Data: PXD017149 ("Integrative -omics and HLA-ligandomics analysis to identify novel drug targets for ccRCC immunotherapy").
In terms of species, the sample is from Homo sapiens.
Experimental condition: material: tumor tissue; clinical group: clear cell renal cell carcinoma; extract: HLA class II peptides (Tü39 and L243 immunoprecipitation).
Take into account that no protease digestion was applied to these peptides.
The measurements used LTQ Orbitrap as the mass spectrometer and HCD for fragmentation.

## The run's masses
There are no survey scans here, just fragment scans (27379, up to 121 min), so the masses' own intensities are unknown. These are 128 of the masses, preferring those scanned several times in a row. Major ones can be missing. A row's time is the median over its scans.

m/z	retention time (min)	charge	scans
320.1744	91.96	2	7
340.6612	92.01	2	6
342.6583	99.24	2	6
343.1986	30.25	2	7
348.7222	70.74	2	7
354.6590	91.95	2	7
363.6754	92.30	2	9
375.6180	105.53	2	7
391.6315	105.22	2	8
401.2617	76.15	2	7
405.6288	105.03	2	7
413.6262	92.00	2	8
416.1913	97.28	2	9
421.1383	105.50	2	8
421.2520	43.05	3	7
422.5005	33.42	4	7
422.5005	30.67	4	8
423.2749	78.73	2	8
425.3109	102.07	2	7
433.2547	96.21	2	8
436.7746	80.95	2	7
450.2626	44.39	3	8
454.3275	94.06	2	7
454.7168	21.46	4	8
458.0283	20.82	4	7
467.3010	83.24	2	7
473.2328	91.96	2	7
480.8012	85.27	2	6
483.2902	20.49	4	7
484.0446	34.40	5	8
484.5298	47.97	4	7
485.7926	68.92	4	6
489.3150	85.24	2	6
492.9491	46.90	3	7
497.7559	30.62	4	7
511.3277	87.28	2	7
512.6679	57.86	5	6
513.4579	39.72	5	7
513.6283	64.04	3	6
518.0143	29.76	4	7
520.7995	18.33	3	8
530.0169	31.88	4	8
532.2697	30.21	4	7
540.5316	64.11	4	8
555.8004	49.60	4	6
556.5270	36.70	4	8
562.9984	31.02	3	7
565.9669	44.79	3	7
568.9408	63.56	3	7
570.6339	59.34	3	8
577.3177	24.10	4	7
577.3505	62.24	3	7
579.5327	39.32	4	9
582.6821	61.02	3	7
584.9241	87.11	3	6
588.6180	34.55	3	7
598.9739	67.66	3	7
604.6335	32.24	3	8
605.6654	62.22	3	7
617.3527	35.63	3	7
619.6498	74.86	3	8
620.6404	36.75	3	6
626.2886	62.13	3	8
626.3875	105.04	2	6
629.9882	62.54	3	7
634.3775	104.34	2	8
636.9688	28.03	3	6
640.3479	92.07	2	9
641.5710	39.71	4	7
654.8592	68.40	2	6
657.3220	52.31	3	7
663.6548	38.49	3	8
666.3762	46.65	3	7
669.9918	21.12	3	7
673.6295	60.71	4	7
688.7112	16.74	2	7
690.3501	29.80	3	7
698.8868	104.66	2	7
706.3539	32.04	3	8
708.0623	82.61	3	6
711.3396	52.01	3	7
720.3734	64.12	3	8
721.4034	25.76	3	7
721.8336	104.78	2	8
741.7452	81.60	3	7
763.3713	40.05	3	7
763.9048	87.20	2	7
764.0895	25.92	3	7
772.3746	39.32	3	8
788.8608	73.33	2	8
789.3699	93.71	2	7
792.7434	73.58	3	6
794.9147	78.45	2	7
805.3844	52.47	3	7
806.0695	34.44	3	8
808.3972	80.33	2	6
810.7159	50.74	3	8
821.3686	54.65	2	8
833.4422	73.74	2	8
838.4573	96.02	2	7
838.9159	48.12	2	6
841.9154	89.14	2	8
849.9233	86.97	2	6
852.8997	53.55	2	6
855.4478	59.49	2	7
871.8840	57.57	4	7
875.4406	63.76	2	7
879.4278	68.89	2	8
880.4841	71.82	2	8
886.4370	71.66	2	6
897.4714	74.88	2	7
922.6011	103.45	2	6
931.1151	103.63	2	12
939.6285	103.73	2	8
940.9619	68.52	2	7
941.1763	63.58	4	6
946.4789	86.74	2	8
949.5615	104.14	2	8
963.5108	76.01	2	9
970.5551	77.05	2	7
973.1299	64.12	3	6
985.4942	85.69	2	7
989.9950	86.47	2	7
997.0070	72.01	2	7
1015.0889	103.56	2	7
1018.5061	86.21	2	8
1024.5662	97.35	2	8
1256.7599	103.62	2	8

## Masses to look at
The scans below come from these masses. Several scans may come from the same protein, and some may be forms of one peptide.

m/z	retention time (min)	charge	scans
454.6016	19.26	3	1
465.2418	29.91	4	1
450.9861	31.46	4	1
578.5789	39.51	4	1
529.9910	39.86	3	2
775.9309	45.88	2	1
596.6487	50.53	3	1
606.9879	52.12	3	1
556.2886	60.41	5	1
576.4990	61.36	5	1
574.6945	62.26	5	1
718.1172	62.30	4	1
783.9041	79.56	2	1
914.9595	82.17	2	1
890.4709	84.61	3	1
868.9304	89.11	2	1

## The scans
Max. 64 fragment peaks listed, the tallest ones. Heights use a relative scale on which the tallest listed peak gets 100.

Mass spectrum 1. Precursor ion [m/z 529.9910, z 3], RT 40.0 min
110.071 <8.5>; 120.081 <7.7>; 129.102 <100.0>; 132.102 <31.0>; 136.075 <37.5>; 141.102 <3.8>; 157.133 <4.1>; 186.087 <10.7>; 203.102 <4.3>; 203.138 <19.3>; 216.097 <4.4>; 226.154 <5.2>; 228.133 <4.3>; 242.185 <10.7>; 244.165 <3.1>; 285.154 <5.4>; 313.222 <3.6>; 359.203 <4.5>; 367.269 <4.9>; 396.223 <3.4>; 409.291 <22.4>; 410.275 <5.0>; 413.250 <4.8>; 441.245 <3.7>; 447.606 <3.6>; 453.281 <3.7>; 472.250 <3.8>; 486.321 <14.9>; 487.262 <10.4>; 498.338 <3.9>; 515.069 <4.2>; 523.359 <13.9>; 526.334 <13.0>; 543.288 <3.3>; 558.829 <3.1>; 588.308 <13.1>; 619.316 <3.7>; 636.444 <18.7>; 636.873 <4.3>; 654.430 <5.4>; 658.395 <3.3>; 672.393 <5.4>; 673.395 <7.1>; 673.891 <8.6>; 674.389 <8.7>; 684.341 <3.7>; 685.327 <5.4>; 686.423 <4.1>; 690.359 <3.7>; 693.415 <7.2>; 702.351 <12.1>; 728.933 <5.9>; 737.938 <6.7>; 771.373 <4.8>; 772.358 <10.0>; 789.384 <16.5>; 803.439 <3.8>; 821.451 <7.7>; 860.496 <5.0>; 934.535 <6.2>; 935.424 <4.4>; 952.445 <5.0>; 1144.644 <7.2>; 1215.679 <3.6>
Peaks accounted for:
m/z 132.102: y1 +L
m/z 203.138: y2 +A
m/z 821.451: y8
m/z 934.535: y9 +I
m/z 673.891: y13 2+
m/z 737.938: y14 2+ +K
m/z 242.185: b2 +LK
m/z 313.222: b3 +A
m/z 526.334: b5 +NV
m/z 654.430: b6 +K
m/z 693.415: b13 2+
m/z 728.933: b14 2+ +A
m/z 803.439: y8-H2O
m/z 498.338: a5
m/z 285.154: int ANV
m/z 413.250: int KANV
m/z 120.081: F immonium
m/z 674.389: y13 2+ 13C
Suggested sequence: LKANVKIFKSQGAAL
Probability: 0.99

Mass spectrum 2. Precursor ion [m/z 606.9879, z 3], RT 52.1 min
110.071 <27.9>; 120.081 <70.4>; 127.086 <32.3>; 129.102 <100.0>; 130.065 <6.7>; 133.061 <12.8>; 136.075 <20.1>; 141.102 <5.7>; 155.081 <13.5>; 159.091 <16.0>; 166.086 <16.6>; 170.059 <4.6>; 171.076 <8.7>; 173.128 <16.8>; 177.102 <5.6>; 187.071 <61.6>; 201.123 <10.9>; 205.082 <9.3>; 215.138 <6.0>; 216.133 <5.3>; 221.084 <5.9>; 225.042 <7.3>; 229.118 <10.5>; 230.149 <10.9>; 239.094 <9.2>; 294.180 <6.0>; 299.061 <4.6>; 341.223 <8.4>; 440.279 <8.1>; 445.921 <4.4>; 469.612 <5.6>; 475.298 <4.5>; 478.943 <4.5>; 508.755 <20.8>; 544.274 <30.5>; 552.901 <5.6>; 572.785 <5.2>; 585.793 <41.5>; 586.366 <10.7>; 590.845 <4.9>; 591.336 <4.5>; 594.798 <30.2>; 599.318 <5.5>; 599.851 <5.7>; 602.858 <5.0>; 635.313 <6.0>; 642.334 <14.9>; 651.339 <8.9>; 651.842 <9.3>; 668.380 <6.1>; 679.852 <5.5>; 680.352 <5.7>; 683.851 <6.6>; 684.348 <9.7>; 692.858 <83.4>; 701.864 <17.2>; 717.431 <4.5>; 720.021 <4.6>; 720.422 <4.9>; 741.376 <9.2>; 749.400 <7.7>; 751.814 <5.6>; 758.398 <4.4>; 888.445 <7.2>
Peaks accounted for:
m/z 205.082: y2 +EG
m/z 741.376: b6
m/z 888.445: b7 +F
m/z 508.755: b8 2+ +Q
m/z 544.274: b9 2+ +A
m/z 594.798: b10 2+ +T
m/z 651.339: b11 2+ +I
m/z 701.864: b12 2+ +T
m/z 758.398: b13 2+ +I
m/z 187.071: y2-H2O
m/z 599.318: y11-H2O 2+
m/z 585.793: b10-H2O 2+
m/z 642.334: b11-H2O 2+
m/z 692.858: b12-H2O 2+
m/z 749.400: b13-H2O 2+
m/z 201.123: int VE-CO
m/z 215.138: int TI
m/z 229.118: int VE
m/z 110.071: H immonium
m/z 120.081: F immonium
m/z 136.075: Y immonium
m/z 651.842: b11 2+ 13C
Suggested sequence: INRYGHFQATITIVEG
Probability: 0.99

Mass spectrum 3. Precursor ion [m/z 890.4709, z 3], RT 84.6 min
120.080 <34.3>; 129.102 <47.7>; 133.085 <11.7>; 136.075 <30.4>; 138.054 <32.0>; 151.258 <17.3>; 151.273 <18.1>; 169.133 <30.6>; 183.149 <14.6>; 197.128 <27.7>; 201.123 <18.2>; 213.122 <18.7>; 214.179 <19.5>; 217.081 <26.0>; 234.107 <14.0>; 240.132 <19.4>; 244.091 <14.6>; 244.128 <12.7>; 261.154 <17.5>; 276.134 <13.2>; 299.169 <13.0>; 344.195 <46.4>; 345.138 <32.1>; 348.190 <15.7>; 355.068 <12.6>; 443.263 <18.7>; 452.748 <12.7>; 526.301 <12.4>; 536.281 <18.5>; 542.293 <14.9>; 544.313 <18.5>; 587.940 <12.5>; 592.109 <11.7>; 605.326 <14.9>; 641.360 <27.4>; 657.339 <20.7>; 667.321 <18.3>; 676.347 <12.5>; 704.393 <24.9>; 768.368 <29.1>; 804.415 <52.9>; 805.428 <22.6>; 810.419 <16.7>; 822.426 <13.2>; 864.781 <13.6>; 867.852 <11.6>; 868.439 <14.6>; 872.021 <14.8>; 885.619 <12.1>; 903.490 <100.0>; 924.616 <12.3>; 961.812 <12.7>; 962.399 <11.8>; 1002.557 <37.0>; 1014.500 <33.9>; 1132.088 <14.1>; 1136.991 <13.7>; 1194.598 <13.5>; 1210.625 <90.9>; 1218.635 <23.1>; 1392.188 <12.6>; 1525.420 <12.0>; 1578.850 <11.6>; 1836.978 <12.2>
Peaks accounted for:
m/z 261.154: y2 +KN
m/z 536.281: y4 +FQ
m/z 667.321: y5 +M
m/z 768.368: y6 +T
m/z 1014.500: y8 +FV
m/z 1210.625: y10 +PV
m/z 299.169: b3 +AQV
m/z 542.293: b5 +KD
m/z 641.360: b6 +V
m/z 804.415: b7 +Y
m/z 903.490: b8 +V
m/z 1002.557: b9 +V
m/z 1218.635: b11 +TD
m/z 244.128: y2-NH3
m/z 1132.088: b20-H2O 2+
m/z 169.133: int PV-CO
m/z 197.128: int PV
m/z 201.123: int VT
m/z 217.081: int TD
m/z 244.091: int DQ
m/z 276.134: int FQ
m/z 344.195: int PVF
m/z 345.138: int TDQ
m/z 348.190: int FVT
m/z 443.263: int PVFV
m/z 544.313: int PVFVT
m/z 120.080: F immonium
m/z 136.075: Y immonium
Suggested sequence: AQVKDVYVVTDQIPVFVTMFQKN
Probability: 0.99

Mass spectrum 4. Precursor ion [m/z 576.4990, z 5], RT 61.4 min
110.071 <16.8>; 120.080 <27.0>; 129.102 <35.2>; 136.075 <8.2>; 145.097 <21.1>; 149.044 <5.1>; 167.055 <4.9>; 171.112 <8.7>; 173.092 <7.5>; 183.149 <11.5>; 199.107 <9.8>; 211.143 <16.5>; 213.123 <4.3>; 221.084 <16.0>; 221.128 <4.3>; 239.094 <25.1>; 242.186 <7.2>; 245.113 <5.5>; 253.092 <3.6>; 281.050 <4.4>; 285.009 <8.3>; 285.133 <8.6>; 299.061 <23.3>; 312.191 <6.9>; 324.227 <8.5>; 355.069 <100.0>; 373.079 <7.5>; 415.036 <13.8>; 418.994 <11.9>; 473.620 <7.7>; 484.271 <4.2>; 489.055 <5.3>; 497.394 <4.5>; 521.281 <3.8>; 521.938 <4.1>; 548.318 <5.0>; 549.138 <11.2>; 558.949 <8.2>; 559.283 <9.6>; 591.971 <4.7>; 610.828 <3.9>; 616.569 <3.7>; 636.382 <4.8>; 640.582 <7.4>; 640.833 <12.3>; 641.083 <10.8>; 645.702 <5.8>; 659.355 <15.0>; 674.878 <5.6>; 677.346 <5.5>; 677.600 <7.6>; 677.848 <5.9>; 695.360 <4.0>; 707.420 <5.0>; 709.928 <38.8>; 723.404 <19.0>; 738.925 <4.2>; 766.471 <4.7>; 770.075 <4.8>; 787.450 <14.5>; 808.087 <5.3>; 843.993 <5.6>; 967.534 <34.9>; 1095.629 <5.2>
Peaks accounted for:
m/z 521.281: y8 2+
m/z 659.355: y10 2+ +YL
m/z 723.404: y11 2+ +K
m/z 787.450: y12 2+ +K
m/z 843.993: y13 2+ +L
m/z 645.702: y15 3+ +TF
m/z 808.087: y19 3+
m/z 173.092: b2 +TA
m/z 145.097: a2
m/z 110.071: H immonium
m/z 120.080: F immonium
m/z 136.075: Y immonium
Suggested sequence: TAFHDNEETFLKKYLYEIARRHP
Probability: 0.90
Probable co-eluting peptide: TPLPLIKPYAGPRLPP, 3+, precursor 577.35. Ions: b2 199.107, y2 213.123, b3 312.191, y6 636.382, y7 707.420, y9 967.534, y10 1095.629

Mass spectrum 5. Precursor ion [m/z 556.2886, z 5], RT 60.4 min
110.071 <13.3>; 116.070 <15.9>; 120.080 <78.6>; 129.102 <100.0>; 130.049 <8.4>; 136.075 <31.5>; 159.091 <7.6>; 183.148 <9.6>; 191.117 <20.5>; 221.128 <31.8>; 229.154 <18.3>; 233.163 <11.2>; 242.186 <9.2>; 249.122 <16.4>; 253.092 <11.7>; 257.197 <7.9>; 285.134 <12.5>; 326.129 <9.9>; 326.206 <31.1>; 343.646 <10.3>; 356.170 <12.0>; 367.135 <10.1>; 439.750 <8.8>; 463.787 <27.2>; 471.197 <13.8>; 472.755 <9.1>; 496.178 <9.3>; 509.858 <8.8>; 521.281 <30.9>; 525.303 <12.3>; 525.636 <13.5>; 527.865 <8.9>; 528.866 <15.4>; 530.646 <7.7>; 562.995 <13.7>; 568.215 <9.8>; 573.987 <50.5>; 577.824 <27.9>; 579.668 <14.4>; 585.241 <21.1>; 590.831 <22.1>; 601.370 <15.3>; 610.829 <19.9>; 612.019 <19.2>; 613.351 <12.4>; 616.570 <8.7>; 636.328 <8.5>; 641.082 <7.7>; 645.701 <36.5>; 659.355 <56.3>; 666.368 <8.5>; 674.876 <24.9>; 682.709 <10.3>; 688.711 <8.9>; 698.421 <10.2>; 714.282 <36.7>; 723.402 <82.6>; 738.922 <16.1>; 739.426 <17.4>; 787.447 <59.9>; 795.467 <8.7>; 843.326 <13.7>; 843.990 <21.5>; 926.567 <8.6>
Relative to scan 4, the neutral mass is about 101.05 Da lighter. The peaks in common include that scan's y8 2+, y10 2+, y11 2+, y12 2+, y13 2+ and y15 3+.
Peaks accounted for:
m/z 116.070: y1 +P
m/z 439.750: y7 2+
m/z 521.281: y8 2+ +Y
m/z 577.824: y9 2+ +L
m/z 659.355: y10 2+ +Y
m/z 723.402: y11 2+ +K
m/z 787.447: y12 2+ +K
m/z 525.303: y12 3+
m/z 843.990: y13 2+ +L
m/z 562.995: y13 3+
m/z 612.019: y14 3+ +F
m/z 645.701: y15 3+ +T
m/z 688.711: y16 3+ +E
m/z 356.170: b3 +AFH
m/z 471.197: b4 +D
m/z 585.241: b5 +N
m/z 714.282: b6 +E
m/z 843.326: b7 +E
m/z 568.215: b5-NH3
m/z 191.117: a2
m/z 221.128: int TF-CO
m/z 242.186: int LK
m/z 249.122: int TF
m/z 253.092: int HD
m/z 257.197: int KK
m/z 285.134: int FH
m/z 367.135: int HDN
m/z 496.178: int HDNE
m/z 110.071: H immonium
m/z 120.080: F immonium
m/z 136.075: Y immonium
m/z 525.636: y12 3+ 13C
Suggested sequence: AFHDNEETFLKKYLYEIARRHP
Probability: 0.99

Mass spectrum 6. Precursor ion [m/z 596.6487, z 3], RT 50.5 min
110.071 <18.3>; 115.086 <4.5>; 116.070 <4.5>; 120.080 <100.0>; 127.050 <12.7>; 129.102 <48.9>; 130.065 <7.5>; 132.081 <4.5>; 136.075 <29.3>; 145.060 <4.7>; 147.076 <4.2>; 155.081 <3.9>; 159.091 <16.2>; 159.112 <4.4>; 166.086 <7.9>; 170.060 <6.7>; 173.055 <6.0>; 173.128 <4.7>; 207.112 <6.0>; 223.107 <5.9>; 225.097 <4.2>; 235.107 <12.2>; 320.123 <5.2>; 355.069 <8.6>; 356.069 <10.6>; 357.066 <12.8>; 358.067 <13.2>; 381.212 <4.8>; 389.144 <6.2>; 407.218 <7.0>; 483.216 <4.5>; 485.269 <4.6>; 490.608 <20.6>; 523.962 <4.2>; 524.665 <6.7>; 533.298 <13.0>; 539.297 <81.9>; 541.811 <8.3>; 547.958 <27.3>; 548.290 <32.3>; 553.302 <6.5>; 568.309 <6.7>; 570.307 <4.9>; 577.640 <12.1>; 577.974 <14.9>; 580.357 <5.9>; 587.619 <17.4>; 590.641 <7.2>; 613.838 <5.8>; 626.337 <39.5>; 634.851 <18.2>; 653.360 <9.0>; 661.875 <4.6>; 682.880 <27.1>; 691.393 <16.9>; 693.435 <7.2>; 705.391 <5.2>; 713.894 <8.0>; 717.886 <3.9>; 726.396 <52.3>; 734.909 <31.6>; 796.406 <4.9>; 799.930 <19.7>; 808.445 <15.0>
Peaks accounted for:
m/z 147.076: y2 +AG
m/z 407.218: y8 2+
m/z 485.269: y9 2+ +R
m/z 541.811: y10 2+ +L
m/z 634.851: y11 2+ +W
m/z 691.393: y12 2+ +L
m/z 734.909: y13 2+ +S
m/z 808.445: y14 2+ +F
m/z 539.297: y14 3+
m/z 577.640: y15 3+ +D
m/z 173.055: b2 +GD
m/z 320.123: b3 +F
m/z 796.406: y8-NH3
m/z 533.298: y10-NH3 2+
m/z 626.337: y11-NH3 2+
m/z 682.880: y12-NH3 2+
m/z 726.396: y13-NH3 2+
m/z 799.930: y14-NH3 2+
m/z 389.144: b4-H2O
m/z 145.060: a2
m/z 590.641: prec-H2O 3+
m/z 207.112: int FS-CO
m/z 235.107: int FS
m/z 120.080: F immonium
m/z 159.091: W immonium
m/z 577.974: y15 3+ 13C
Suggested sequence: GDFSLWLRPARRADAG
Probability: 0.99

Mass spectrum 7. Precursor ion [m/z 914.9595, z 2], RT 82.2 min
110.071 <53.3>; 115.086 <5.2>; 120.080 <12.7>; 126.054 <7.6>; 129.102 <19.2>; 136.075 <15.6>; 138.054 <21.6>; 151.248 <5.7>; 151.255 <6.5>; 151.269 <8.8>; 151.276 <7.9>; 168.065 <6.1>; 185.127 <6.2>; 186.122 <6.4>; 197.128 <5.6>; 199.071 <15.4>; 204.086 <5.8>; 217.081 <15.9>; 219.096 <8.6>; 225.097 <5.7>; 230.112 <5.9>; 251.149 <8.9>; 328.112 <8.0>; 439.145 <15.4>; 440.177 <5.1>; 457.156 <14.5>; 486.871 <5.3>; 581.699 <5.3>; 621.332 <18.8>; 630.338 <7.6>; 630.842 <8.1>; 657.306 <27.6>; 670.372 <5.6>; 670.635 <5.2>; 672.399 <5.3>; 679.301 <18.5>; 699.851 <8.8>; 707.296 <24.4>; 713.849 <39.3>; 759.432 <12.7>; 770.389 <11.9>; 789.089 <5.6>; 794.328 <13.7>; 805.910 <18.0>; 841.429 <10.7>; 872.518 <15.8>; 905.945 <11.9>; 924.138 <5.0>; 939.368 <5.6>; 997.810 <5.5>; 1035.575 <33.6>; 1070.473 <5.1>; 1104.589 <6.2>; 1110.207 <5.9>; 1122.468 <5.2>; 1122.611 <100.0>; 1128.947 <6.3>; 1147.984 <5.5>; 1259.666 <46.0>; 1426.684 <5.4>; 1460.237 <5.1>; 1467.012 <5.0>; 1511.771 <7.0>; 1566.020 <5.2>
Peaks accounted for:
m/z 219.096: y2 +AE
m/z 672.399: y6
m/z 759.432: y7 +S
m/z 872.518: y8 +L
m/z 1035.575: y9 +Y
m/z 1122.611: y10 +S
m/z 1259.666: y11 +H
m/z 630.338: y11 2+
m/z 328.112: b3 +(pyro)-QES
m/z 457.156: b4 +E
m/z 707.296: b6 +LH
m/z 794.328: b7 +S
m/z 1070.473: b9 +YL
m/z 657.306: b11 2+ +SR
m/z 1426.684: b12 +L
m/z 713.849: b12 2+
m/z 770.389: b13 2+ +I
m/z 805.910: b14 2+ +A
m/z 841.429: b15 2+ +A
m/z 621.332: y11-H2O 2+
m/z 439.145: b4-H2O
m/z 679.301: a6
m/z 905.945: prec-H2O 2+
m/z 185.127: int IA
m/z 199.071: int ES-H2O
m/z 217.081: int ES
m/z 225.097: int HS
m/z 251.149: int LH
m/z 110.071: H immonium
m/z 136.075: Y immonium
m/z 630.842: y11 2+ 13C
Suggested sequence: (pyro)-QESELHSYLSRLIAAE
Probability: 0.99

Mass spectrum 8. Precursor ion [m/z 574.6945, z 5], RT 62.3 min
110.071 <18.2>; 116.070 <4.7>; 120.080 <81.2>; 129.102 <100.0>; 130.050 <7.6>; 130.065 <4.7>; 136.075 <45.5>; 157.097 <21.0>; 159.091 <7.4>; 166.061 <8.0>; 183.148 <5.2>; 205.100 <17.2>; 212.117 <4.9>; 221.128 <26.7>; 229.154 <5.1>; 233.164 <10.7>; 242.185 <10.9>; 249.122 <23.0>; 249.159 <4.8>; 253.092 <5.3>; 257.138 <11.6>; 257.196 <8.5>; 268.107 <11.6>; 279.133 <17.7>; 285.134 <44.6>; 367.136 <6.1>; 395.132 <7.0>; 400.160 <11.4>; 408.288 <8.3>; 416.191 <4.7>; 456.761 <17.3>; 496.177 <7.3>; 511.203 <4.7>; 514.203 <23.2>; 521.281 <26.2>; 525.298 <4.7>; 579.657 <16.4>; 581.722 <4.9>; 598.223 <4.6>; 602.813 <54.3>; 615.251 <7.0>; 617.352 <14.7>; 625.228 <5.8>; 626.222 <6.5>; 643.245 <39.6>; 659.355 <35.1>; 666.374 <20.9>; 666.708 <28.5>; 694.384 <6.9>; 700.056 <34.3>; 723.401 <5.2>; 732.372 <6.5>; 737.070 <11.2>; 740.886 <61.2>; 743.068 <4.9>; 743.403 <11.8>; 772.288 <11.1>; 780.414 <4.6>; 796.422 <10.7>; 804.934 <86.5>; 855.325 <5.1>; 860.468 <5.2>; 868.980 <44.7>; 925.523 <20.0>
Peaks accounted for:
m/z 279.133: y2 +PY
m/z 416.191: y3 +H
m/z 456.761: y7 2+
m/z 521.281: y8 2+ +E
m/z 602.813: y9 2+ +Y
m/z 659.355: y10 2+ +L
m/z 740.886: y11 2+ +Y
m/z 804.934: y12 2+ +K
m/z 868.980: y13 2+ +K
m/z 579.657: y13 3+
m/z 925.523: y14 2+ +L
m/z 617.352: y14 3+
m/z 666.374: y15 3+ +F
m/z 700.056: y16 3+ +T
m/z 743.068: y17 3+ +E
m/z 285.134: b2 +FH
m/z 400.160: b3 +D
m/z 514.203: b4 +N
m/z 643.245: b5 +E
m/z 772.288: b6 +E
m/z 732.372: y11-NH3 2+
m/z 796.422: y12-NH3 2+
m/z 860.468: y13-NH3 2+
m/z 626.222: b5-NH3
m/z 855.325: b7-H2O
m/z 257.138: a2
m/z 615.251: a5
m/z 221.128: int TF-CO
m/z 242.185: int LK
m/z 249.122: int TF
m/z 253.092: int HD
m/z 257.196: int KK
m/z 367.136: int HDN
m/z 496.177: int HDNE
m/z 110.071: H immonium
m/z 120.080: F immonium
m/z 136.075: Y immonium
m/z 666.708: y15 3+ 13C
m/z 743.403: y17 3+ 13C
Suggested sequence: FHDNEETFLKKYLYEIARRHPY
Probability: 0.99

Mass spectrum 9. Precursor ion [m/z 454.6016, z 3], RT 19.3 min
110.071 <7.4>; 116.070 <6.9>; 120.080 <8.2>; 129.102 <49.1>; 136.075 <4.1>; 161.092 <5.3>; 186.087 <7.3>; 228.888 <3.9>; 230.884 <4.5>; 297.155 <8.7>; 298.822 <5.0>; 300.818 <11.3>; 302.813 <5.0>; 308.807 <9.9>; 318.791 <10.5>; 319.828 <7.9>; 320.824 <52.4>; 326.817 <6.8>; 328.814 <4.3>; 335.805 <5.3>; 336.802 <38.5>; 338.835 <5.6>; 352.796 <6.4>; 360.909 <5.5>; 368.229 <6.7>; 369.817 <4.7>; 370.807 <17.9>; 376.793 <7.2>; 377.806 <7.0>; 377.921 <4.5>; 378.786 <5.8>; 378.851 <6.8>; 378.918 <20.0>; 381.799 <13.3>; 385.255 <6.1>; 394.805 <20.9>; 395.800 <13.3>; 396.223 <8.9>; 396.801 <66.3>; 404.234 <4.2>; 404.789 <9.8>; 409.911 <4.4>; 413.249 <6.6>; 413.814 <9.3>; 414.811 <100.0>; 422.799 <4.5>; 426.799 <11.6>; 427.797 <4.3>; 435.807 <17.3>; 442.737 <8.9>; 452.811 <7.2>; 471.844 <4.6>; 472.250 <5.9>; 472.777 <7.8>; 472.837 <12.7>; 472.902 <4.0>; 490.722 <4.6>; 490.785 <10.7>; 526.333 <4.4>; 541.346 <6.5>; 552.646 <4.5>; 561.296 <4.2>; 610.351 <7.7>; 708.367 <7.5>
Peaks accounted for:
m/z 161.092: y2 +AA
m/z 561.296: y6
m/z 708.367: y7 +F
m/z 413.249: b4
m/z 541.346: b5 +K
m/z 297.155: b3-NH3
m/z 396.223: b4-NH3
m/z 385.255: a4
m/z 120.080: F immonium
Suggested sequence: KANVKIFKSQGAA
Probability: 0.90

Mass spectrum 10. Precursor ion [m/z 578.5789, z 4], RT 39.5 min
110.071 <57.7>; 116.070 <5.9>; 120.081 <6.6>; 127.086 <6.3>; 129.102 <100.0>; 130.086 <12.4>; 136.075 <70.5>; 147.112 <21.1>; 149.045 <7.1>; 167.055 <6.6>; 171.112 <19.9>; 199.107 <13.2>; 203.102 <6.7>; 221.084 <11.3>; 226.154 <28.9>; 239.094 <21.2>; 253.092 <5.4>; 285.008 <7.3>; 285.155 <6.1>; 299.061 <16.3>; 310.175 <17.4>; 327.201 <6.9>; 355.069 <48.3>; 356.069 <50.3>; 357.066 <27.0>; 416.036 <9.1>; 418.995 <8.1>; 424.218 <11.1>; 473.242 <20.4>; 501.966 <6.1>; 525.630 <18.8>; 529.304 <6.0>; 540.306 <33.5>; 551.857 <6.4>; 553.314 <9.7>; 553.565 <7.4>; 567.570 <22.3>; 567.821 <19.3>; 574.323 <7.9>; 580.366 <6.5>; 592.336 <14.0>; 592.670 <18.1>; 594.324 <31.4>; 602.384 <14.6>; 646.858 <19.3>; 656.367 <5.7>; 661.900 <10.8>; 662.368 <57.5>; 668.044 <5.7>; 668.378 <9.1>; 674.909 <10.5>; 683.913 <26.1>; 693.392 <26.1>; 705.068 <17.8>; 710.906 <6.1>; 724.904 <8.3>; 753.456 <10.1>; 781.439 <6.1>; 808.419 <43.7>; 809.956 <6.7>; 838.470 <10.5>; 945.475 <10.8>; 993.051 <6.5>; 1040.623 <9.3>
Peaks accounted for:
m/z 147.112: y1 +K
m/z 310.175: y2 +Y
m/z 424.218: y3 +N
m/z 594.324: y5 +GL
m/z 693.392: y6 +V
m/z 808.419: y7 +D
m/z 945.475: y8 +H
m/z 473.242: y8 2+
m/z 993.051: y17 2+
m/z 662.368: y17 3+
m/z 705.068: y18 3+ +K
m/z 553.314: y19 4+ +P
m/z 199.107: b2 +TP
m/z 327.201: b3 +K
m/z 551.857: b10 2+
m/z 602.384: b11 2+ +T
m/z 683.913: b12 2+ +Y
m/z 501.966: b13 3+ +H
m/z 809.956: b14 2+ +D
m/z 540.306: b14 3+
m/z 592.336: b16 3+ +VG
m/z 668.044: b18 3+ +LN
m/z 129.102: y1-H2O
m/z 130.086: y1-NH3
m/z 674.909: b12-H2O 2+
m/z 171.112: a2
m/z 574.323: prec-NH3 4+
m/z 226.154: int PK
m/z 253.092: int HD
m/z 285.155: int GLN
m/z 110.071: H immonium
m/z 136.075: Y immonium
m/z 553.565: y19 4+ 13C
m/z 592.670: b16 3+ 13C
m/z 668.378: b18 3+ 13C
Suggested sequence: TPKPKRPAILTYHDVGLNYK
Probability: 0.99

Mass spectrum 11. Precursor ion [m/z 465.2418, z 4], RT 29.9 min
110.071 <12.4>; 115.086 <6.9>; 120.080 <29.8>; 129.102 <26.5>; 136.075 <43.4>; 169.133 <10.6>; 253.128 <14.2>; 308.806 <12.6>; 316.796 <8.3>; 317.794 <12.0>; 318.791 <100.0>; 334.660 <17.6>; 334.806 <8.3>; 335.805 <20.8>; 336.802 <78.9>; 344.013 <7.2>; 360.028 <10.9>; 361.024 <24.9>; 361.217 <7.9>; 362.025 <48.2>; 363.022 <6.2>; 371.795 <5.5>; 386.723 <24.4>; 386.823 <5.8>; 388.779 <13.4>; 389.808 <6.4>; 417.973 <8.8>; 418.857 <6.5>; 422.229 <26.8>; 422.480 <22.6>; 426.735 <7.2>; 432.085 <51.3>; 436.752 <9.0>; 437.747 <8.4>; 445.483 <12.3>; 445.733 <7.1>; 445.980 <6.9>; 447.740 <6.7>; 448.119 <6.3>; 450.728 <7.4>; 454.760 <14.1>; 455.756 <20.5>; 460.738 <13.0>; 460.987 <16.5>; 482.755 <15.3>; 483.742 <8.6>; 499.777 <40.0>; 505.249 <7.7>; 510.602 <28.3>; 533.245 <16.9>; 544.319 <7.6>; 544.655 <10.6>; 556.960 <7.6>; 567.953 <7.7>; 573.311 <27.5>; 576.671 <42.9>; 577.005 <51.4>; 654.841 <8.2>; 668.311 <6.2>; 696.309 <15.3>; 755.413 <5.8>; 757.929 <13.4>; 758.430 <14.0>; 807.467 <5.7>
Peaks accounted for:
m/z 361.217: y3 +VSR
m/z 386.723: y7 2+
m/z 510.602: y13 3+
m/z 422.229: y14 4+ +R
m/z 533.245: b5
m/z 696.309: b6 +Y
m/z 755.413: y7-NH3
m/z 499.777: y9-NH3 2+
m/z 573.311: y10-NH3 2+
m/z 654.841: y11-NH3 2+
m/z 505.249: a5
m/z 668.311: a6
m/z 460.738: prec-H2O 4+
m/z 460.987: prec-NH3 4+
m/z 120.080: F immonium
m/z 136.075: Y immonium
m/z 422.480: y14 4+ 13C
Suggested sequence: GDRGFYFSRPASRVSR
Probability: 0.90

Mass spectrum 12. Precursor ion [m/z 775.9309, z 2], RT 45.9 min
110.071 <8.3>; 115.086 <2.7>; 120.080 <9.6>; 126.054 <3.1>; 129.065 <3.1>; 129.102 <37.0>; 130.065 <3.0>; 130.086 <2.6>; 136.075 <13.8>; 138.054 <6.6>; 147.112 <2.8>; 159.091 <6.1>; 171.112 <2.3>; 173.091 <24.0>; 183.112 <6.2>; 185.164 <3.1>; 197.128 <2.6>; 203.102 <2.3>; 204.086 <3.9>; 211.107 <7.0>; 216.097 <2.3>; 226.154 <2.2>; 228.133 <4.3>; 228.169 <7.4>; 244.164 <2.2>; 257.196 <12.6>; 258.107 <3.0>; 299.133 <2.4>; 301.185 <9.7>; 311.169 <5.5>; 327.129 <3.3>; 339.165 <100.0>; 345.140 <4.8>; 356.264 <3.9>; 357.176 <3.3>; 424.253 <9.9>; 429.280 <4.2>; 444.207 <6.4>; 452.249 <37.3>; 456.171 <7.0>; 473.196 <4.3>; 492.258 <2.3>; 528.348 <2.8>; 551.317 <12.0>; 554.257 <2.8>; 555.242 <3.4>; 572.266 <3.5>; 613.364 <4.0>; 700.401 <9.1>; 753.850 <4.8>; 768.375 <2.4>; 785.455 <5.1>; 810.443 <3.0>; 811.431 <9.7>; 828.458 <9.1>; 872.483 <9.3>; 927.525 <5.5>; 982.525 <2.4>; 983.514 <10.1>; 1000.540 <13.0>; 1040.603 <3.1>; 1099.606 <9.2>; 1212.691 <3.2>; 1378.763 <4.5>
Peaks accounted for:
m/z 173.091: y2 +PG
m/z 301.185: y3 +K
m/z 429.280: y4 +K
m/z 528.348: y5 +V
m/z 785.455: y8 +GAE
m/z 872.483: y9 +S
m/z 1000.540: y10 +Q
m/z 1099.606: y11 +V
m/z 1212.691: y12 +L
m/z 211.107: b2 +(pyro)-QV
m/z 339.165: b3 +Q
m/z 452.249: b4 +L
m/z 551.317: b5 +V
m/z 1378.763: b13
m/z 982.525: y10-H2O
m/z 983.514: y10-NH3
m/z 492.258: y10-NH3 2+
m/z 183.112: a2
m/z 311.169: a3
m/z 424.253: a4
m/z 129.065: int GA
m/z 216.097: int QS
m/z 226.154: int KP
m/z 228.133: int VQ
m/z 228.169: int VK
m/z 257.196: int KK
m/z 258.107: int GAE
m/z 345.140: int SGAE
m/z 356.264: int VKK
m/z 357.176: int GAEV
Suggested sequence: (pyro)-QVQLVQSGAEVKKPG
Probability: 0.99

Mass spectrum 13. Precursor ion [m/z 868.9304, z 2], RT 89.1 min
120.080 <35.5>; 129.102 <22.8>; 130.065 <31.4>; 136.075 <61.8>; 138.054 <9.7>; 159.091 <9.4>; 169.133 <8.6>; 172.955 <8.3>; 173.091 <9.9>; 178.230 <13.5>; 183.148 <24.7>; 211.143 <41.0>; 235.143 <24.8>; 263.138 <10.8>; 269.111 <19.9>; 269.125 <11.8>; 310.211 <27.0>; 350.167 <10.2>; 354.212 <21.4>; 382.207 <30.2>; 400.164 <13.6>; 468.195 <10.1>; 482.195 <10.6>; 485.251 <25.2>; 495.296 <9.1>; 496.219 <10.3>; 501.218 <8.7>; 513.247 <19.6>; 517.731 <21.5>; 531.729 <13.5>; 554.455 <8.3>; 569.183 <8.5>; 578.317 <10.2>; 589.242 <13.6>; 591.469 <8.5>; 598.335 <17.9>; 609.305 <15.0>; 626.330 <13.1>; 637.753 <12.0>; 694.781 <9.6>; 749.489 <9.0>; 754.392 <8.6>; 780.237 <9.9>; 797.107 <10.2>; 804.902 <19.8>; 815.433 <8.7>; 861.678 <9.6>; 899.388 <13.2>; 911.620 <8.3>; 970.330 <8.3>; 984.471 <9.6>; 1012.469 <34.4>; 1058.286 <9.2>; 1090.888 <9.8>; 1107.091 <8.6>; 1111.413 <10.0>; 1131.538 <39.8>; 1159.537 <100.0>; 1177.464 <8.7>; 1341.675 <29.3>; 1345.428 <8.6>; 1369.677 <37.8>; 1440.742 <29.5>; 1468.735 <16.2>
Peaks accounted for:
m/z 269.111: y2 +YS
m/z 578.317: y5 +PIV
m/z 899.388: b7
m/z 1012.469: b8 +L
m/z 1159.537: b9 +F
m/z 1369.677: b11 +PI
m/z 1468.735: b12 +V
m/z 350.167: y3-H2O
m/z 984.471: a8
m/z 1131.538: a9
m/z 1341.675: a11
m/z 1440.742: a12
m/z 310.211: int PIV
m/z 120.080: F immonium
m/z 136.075: Y immonium
Suggested sequence: DSEFRYTLFPIVYS
Probability: 0.90

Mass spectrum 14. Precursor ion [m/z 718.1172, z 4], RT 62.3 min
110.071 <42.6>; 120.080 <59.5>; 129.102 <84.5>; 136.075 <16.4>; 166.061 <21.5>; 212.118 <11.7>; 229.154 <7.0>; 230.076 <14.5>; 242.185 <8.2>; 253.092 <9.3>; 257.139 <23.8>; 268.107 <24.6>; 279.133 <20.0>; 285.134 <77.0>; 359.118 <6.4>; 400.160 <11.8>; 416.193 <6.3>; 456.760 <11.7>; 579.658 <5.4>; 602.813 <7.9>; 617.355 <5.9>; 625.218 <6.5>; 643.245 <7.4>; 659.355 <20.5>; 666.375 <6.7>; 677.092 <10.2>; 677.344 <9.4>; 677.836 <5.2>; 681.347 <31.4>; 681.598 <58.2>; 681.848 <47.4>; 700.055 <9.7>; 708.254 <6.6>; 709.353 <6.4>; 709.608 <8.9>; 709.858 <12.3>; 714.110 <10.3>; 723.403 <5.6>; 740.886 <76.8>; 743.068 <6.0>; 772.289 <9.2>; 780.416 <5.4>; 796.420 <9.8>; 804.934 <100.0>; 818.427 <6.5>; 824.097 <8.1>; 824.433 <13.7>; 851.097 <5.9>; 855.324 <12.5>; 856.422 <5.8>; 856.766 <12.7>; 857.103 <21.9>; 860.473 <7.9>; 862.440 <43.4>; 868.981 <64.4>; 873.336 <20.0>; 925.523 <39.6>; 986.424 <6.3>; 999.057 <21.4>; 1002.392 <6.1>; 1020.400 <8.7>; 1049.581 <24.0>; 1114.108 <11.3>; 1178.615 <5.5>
The same neutral mass as scan 8, in a different charge state and at about the same time. Recurring here: scan 8's y12 2+, y13 2+, y13 3+, y14 2+, y14 3+, y15 3+, y16 3+ and y17 3+.
Peaks accounted for:
m/z 279.133: y2 +PY
m/z 416.193: y3 +H
m/z 456.760: y7 2+
m/z 602.813: y9 2+ +YE
m/z 659.355: y10 2+ +L
m/z 740.886: y11 2+ +Y
m/z 804.934: y12 2+ +K
m/z 868.981: y13 2+ +K
m/z 579.658: y13 3+
m/z 925.523: y14 2+ +L
m/z 617.355: y14 3+
m/z 999.057: y15 2+ +F
m/z 666.375: y15 3+
m/z 1049.581: y16 2+ +T
m/z 700.055: y16 3+
m/z 1114.108: y17 2+ +E
m/z 743.068: y17 3+
m/z 1178.615: y18 2+ +E
m/z 824.097: y19 3+ +N
m/z 862.440: y20 3+ +D
m/z 681.347: y21 4+ +H
m/z 285.134: b2 +FH
m/z 400.160: b3 +D
m/z 643.245: b5 +NE
m/z 772.289: b6 +E
m/z 873.336: b7 +T
m/z 1020.400: b8 +F
m/z 796.420: y12-NH3 2+
m/z 860.473: y13-NH3 2+
m/z 855.324: b7-H2O
m/z 1002.392: b8-H2O
m/z 257.139: a2
m/z 230.076: int DN
m/z 242.185: int LK
m/z 253.092: int HD
m/z 359.118: int DNE
m/z 110.071: H immonium
m/z 120.080: F immonium
m/z 136.075: Y immonium
m/z 681.598: y21 4+ 13C
m/z 681.848: y21 4+ 13C2
m/z 824.433: y19 3+ 13C
Suggested sequence: FHDNEETFLKKYLYEIARRHPY
Probability: 0.99

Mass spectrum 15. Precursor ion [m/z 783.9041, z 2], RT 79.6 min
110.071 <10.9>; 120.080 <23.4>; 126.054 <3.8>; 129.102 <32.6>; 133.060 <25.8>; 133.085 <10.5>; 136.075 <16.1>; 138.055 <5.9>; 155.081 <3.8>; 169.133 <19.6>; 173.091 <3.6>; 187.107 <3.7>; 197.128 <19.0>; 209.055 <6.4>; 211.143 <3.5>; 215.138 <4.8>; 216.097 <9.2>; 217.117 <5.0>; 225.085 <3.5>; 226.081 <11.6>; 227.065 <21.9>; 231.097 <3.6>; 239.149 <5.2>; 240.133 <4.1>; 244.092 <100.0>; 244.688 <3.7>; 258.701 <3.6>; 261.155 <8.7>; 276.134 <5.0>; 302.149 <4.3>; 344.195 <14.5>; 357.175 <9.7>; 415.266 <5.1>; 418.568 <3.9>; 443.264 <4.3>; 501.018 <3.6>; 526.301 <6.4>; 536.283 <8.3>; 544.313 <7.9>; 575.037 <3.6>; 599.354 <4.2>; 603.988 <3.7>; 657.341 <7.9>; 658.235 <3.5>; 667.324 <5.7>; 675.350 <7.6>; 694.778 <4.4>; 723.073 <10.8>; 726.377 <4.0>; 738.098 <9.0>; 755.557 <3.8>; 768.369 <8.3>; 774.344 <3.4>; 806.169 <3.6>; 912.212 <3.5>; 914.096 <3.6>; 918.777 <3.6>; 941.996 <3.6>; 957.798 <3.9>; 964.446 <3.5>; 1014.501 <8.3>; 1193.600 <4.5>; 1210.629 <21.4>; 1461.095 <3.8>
Against scan 3, the neutral mass is about 1102.60 Da lighter. Shared peaks include that scan's y2, y4, y5, y6, y8 and y10.
Peaks accounted for:
m/z 133.060: y1 +N
m/z 261.155: y2 +K
m/z 536.283: y4 +FQ
m/z 667.324: y5 +M
m/z 768.369: y6 +T
m/z 1014.501: y8 +FV
m/z 1210.629: y10 +PV
m/z 726.377: y12 2+ +QI
m/z 244.092: b2 +DQ
m/z 357.175: b3 +I
m/z 1193.600: y10-NH3
m/z 226.081: b2-H2O
m/z 227.065: b2-NH3
m/z 216.097: a2
m/z 169.133: int PV-CO
m/z 197.128: int PV
m/z 211.143: int IP
m/z 276.134: int FQ
m/z 344.195: int PVF
m/z 443.264: int PVFV
m/z 544.313: int PVFVT
m/z 675.350: int PVFVTM
m/z 120.080: F immonium
Suggested sequence: DQIPVFVTMFQKN
Probability: 0.99

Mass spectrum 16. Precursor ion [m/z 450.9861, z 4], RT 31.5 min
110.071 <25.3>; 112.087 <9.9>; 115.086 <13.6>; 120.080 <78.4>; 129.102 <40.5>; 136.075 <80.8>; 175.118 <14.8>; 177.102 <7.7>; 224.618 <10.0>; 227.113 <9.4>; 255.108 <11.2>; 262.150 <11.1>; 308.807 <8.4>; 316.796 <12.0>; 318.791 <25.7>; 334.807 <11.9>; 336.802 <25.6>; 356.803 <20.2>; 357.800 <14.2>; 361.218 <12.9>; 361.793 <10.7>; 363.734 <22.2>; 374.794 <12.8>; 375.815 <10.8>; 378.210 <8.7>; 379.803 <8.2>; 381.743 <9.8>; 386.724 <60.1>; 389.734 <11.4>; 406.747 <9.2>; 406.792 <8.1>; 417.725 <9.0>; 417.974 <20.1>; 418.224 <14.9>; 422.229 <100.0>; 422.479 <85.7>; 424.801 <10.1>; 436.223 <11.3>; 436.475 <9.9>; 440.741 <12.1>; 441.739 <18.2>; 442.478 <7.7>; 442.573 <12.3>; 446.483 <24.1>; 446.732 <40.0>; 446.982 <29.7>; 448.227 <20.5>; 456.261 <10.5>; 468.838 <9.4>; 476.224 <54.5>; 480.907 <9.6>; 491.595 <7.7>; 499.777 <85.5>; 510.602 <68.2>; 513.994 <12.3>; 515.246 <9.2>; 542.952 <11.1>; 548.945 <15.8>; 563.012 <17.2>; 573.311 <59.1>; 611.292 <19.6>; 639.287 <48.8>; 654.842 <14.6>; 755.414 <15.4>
Compared with scan 11, the neutral mass is about 57.02 Da lighter. Recurring here: scan 11's y3, y7 2+, y13 3+ and y14 4+. Moved by the same mass: that scan's b5 to 476.224 (b4 here), b6 to 639.287 (b5 here).
Peaks accounted for:
m/z 175.118: y1 +R
m/z 262.150: y2 +S
m/z 361.218: y3 +V
m/z 386.724: y7 2+
m/z 442.573: y11 3+
m/z 491.595: y12 3+ +F
m/z 510.602: y13 3+ +G
m/z 422.229: y14 4+ +R
m/z 476.224: b4
m/z 639.287: b5 +Y
m/z 515.246: b8 2+ +FSR
m/z 480.907: b12 3+
m/z 755.414: y7-NH3
m/z 378.210: y7-NH3 2+
m/z 456.261: y8-NH3 2+
m/z 499.777: y9-NH3 2+
m/z 573.311: y10-NH3 2+
m/z 654.842: y11-NH3 2+
m/z 255.108: b2-NH3
m/z 448.227: a4
m/z 611.292: a5
m/z 446.483: prec-H2O 4+
m/z 446.732: prec-NH3 4+
m/z 112.087: R-NH3 immonium
m/z 120.080: F immonium
m/z 136.075: Y immonium
m/z 422.479: y14 4+ 13C
m/z 446.982: prec-NH3 4+ 13C
Suggested sequence: DRGFYFSRPASRVSR
Probability: 0.99

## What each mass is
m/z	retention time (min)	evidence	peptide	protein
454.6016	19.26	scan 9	KANVKIFKSQGAA	MDH1
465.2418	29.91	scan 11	GDRGFYFSRPASRVSR	IGF2
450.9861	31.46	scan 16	DRGFYFSRPASRVSR	IGF2
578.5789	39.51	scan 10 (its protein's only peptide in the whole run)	TPKPKRPAILTYHDVGLNYK	NDRG2 (rests on one peptide)
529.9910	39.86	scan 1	LKANVKIFKSQGAAL	MDH1
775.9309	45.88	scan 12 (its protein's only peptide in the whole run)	(pyro)-QVQLVQSGAEVKKPG	IGHV1-69D (or a close relative) (rests on one peptide)
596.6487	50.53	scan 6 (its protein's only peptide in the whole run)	GDFSLWLRPARRADAG	LAG3 (rests on one peptide)
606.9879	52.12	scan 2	INRYGHFQATITIVEG	GPNMB
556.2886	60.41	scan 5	AFHDNEETFLKKYLYEIARRHP	ALB
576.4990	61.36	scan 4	TAFHDNEETFLKKYLYEIARRHP	ALB
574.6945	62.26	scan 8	FHDNEETFLKKYLYEIARRHPY	ALB
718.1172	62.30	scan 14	FHDNEETFLKKYLYEIARRHPY	ALB
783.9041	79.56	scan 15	DQIPVFVTMFQKN	GPNMB
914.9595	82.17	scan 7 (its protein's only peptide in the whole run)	(pyro)-QESELHSYLSRLIAAE	STUB1 (rests on one peptide)
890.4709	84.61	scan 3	AQVKDVYVVTDQIPVFVTMFQKN	GPNMB
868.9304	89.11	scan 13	DSEFRYTLFPIVYS	PTAFR

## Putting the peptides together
- Scans 1 and 9: 2 peptides of Malate dehydrogenase, cytoplasmic (MDH1, P40925). These scans cover residues 102-116 of its 334 residues.
- Scans 2, 3 and 15: 3 peptides of Transmembrane glycoprotein NMB (GPNMB, Q14956). These scans cover residues 224-246 and 371-386 of its 572 residues.
- Scans 4, 5, 8 and 14: 3 peptides of Albumin (ALB, P02768). These scans cover residues 149-172 of its 609 residues.
- Scans 11 and 16: 2 peptides of Insulin-like growth factor 2 (IGF2, P01344). These scans cover residues 46-61 of its 180 residues.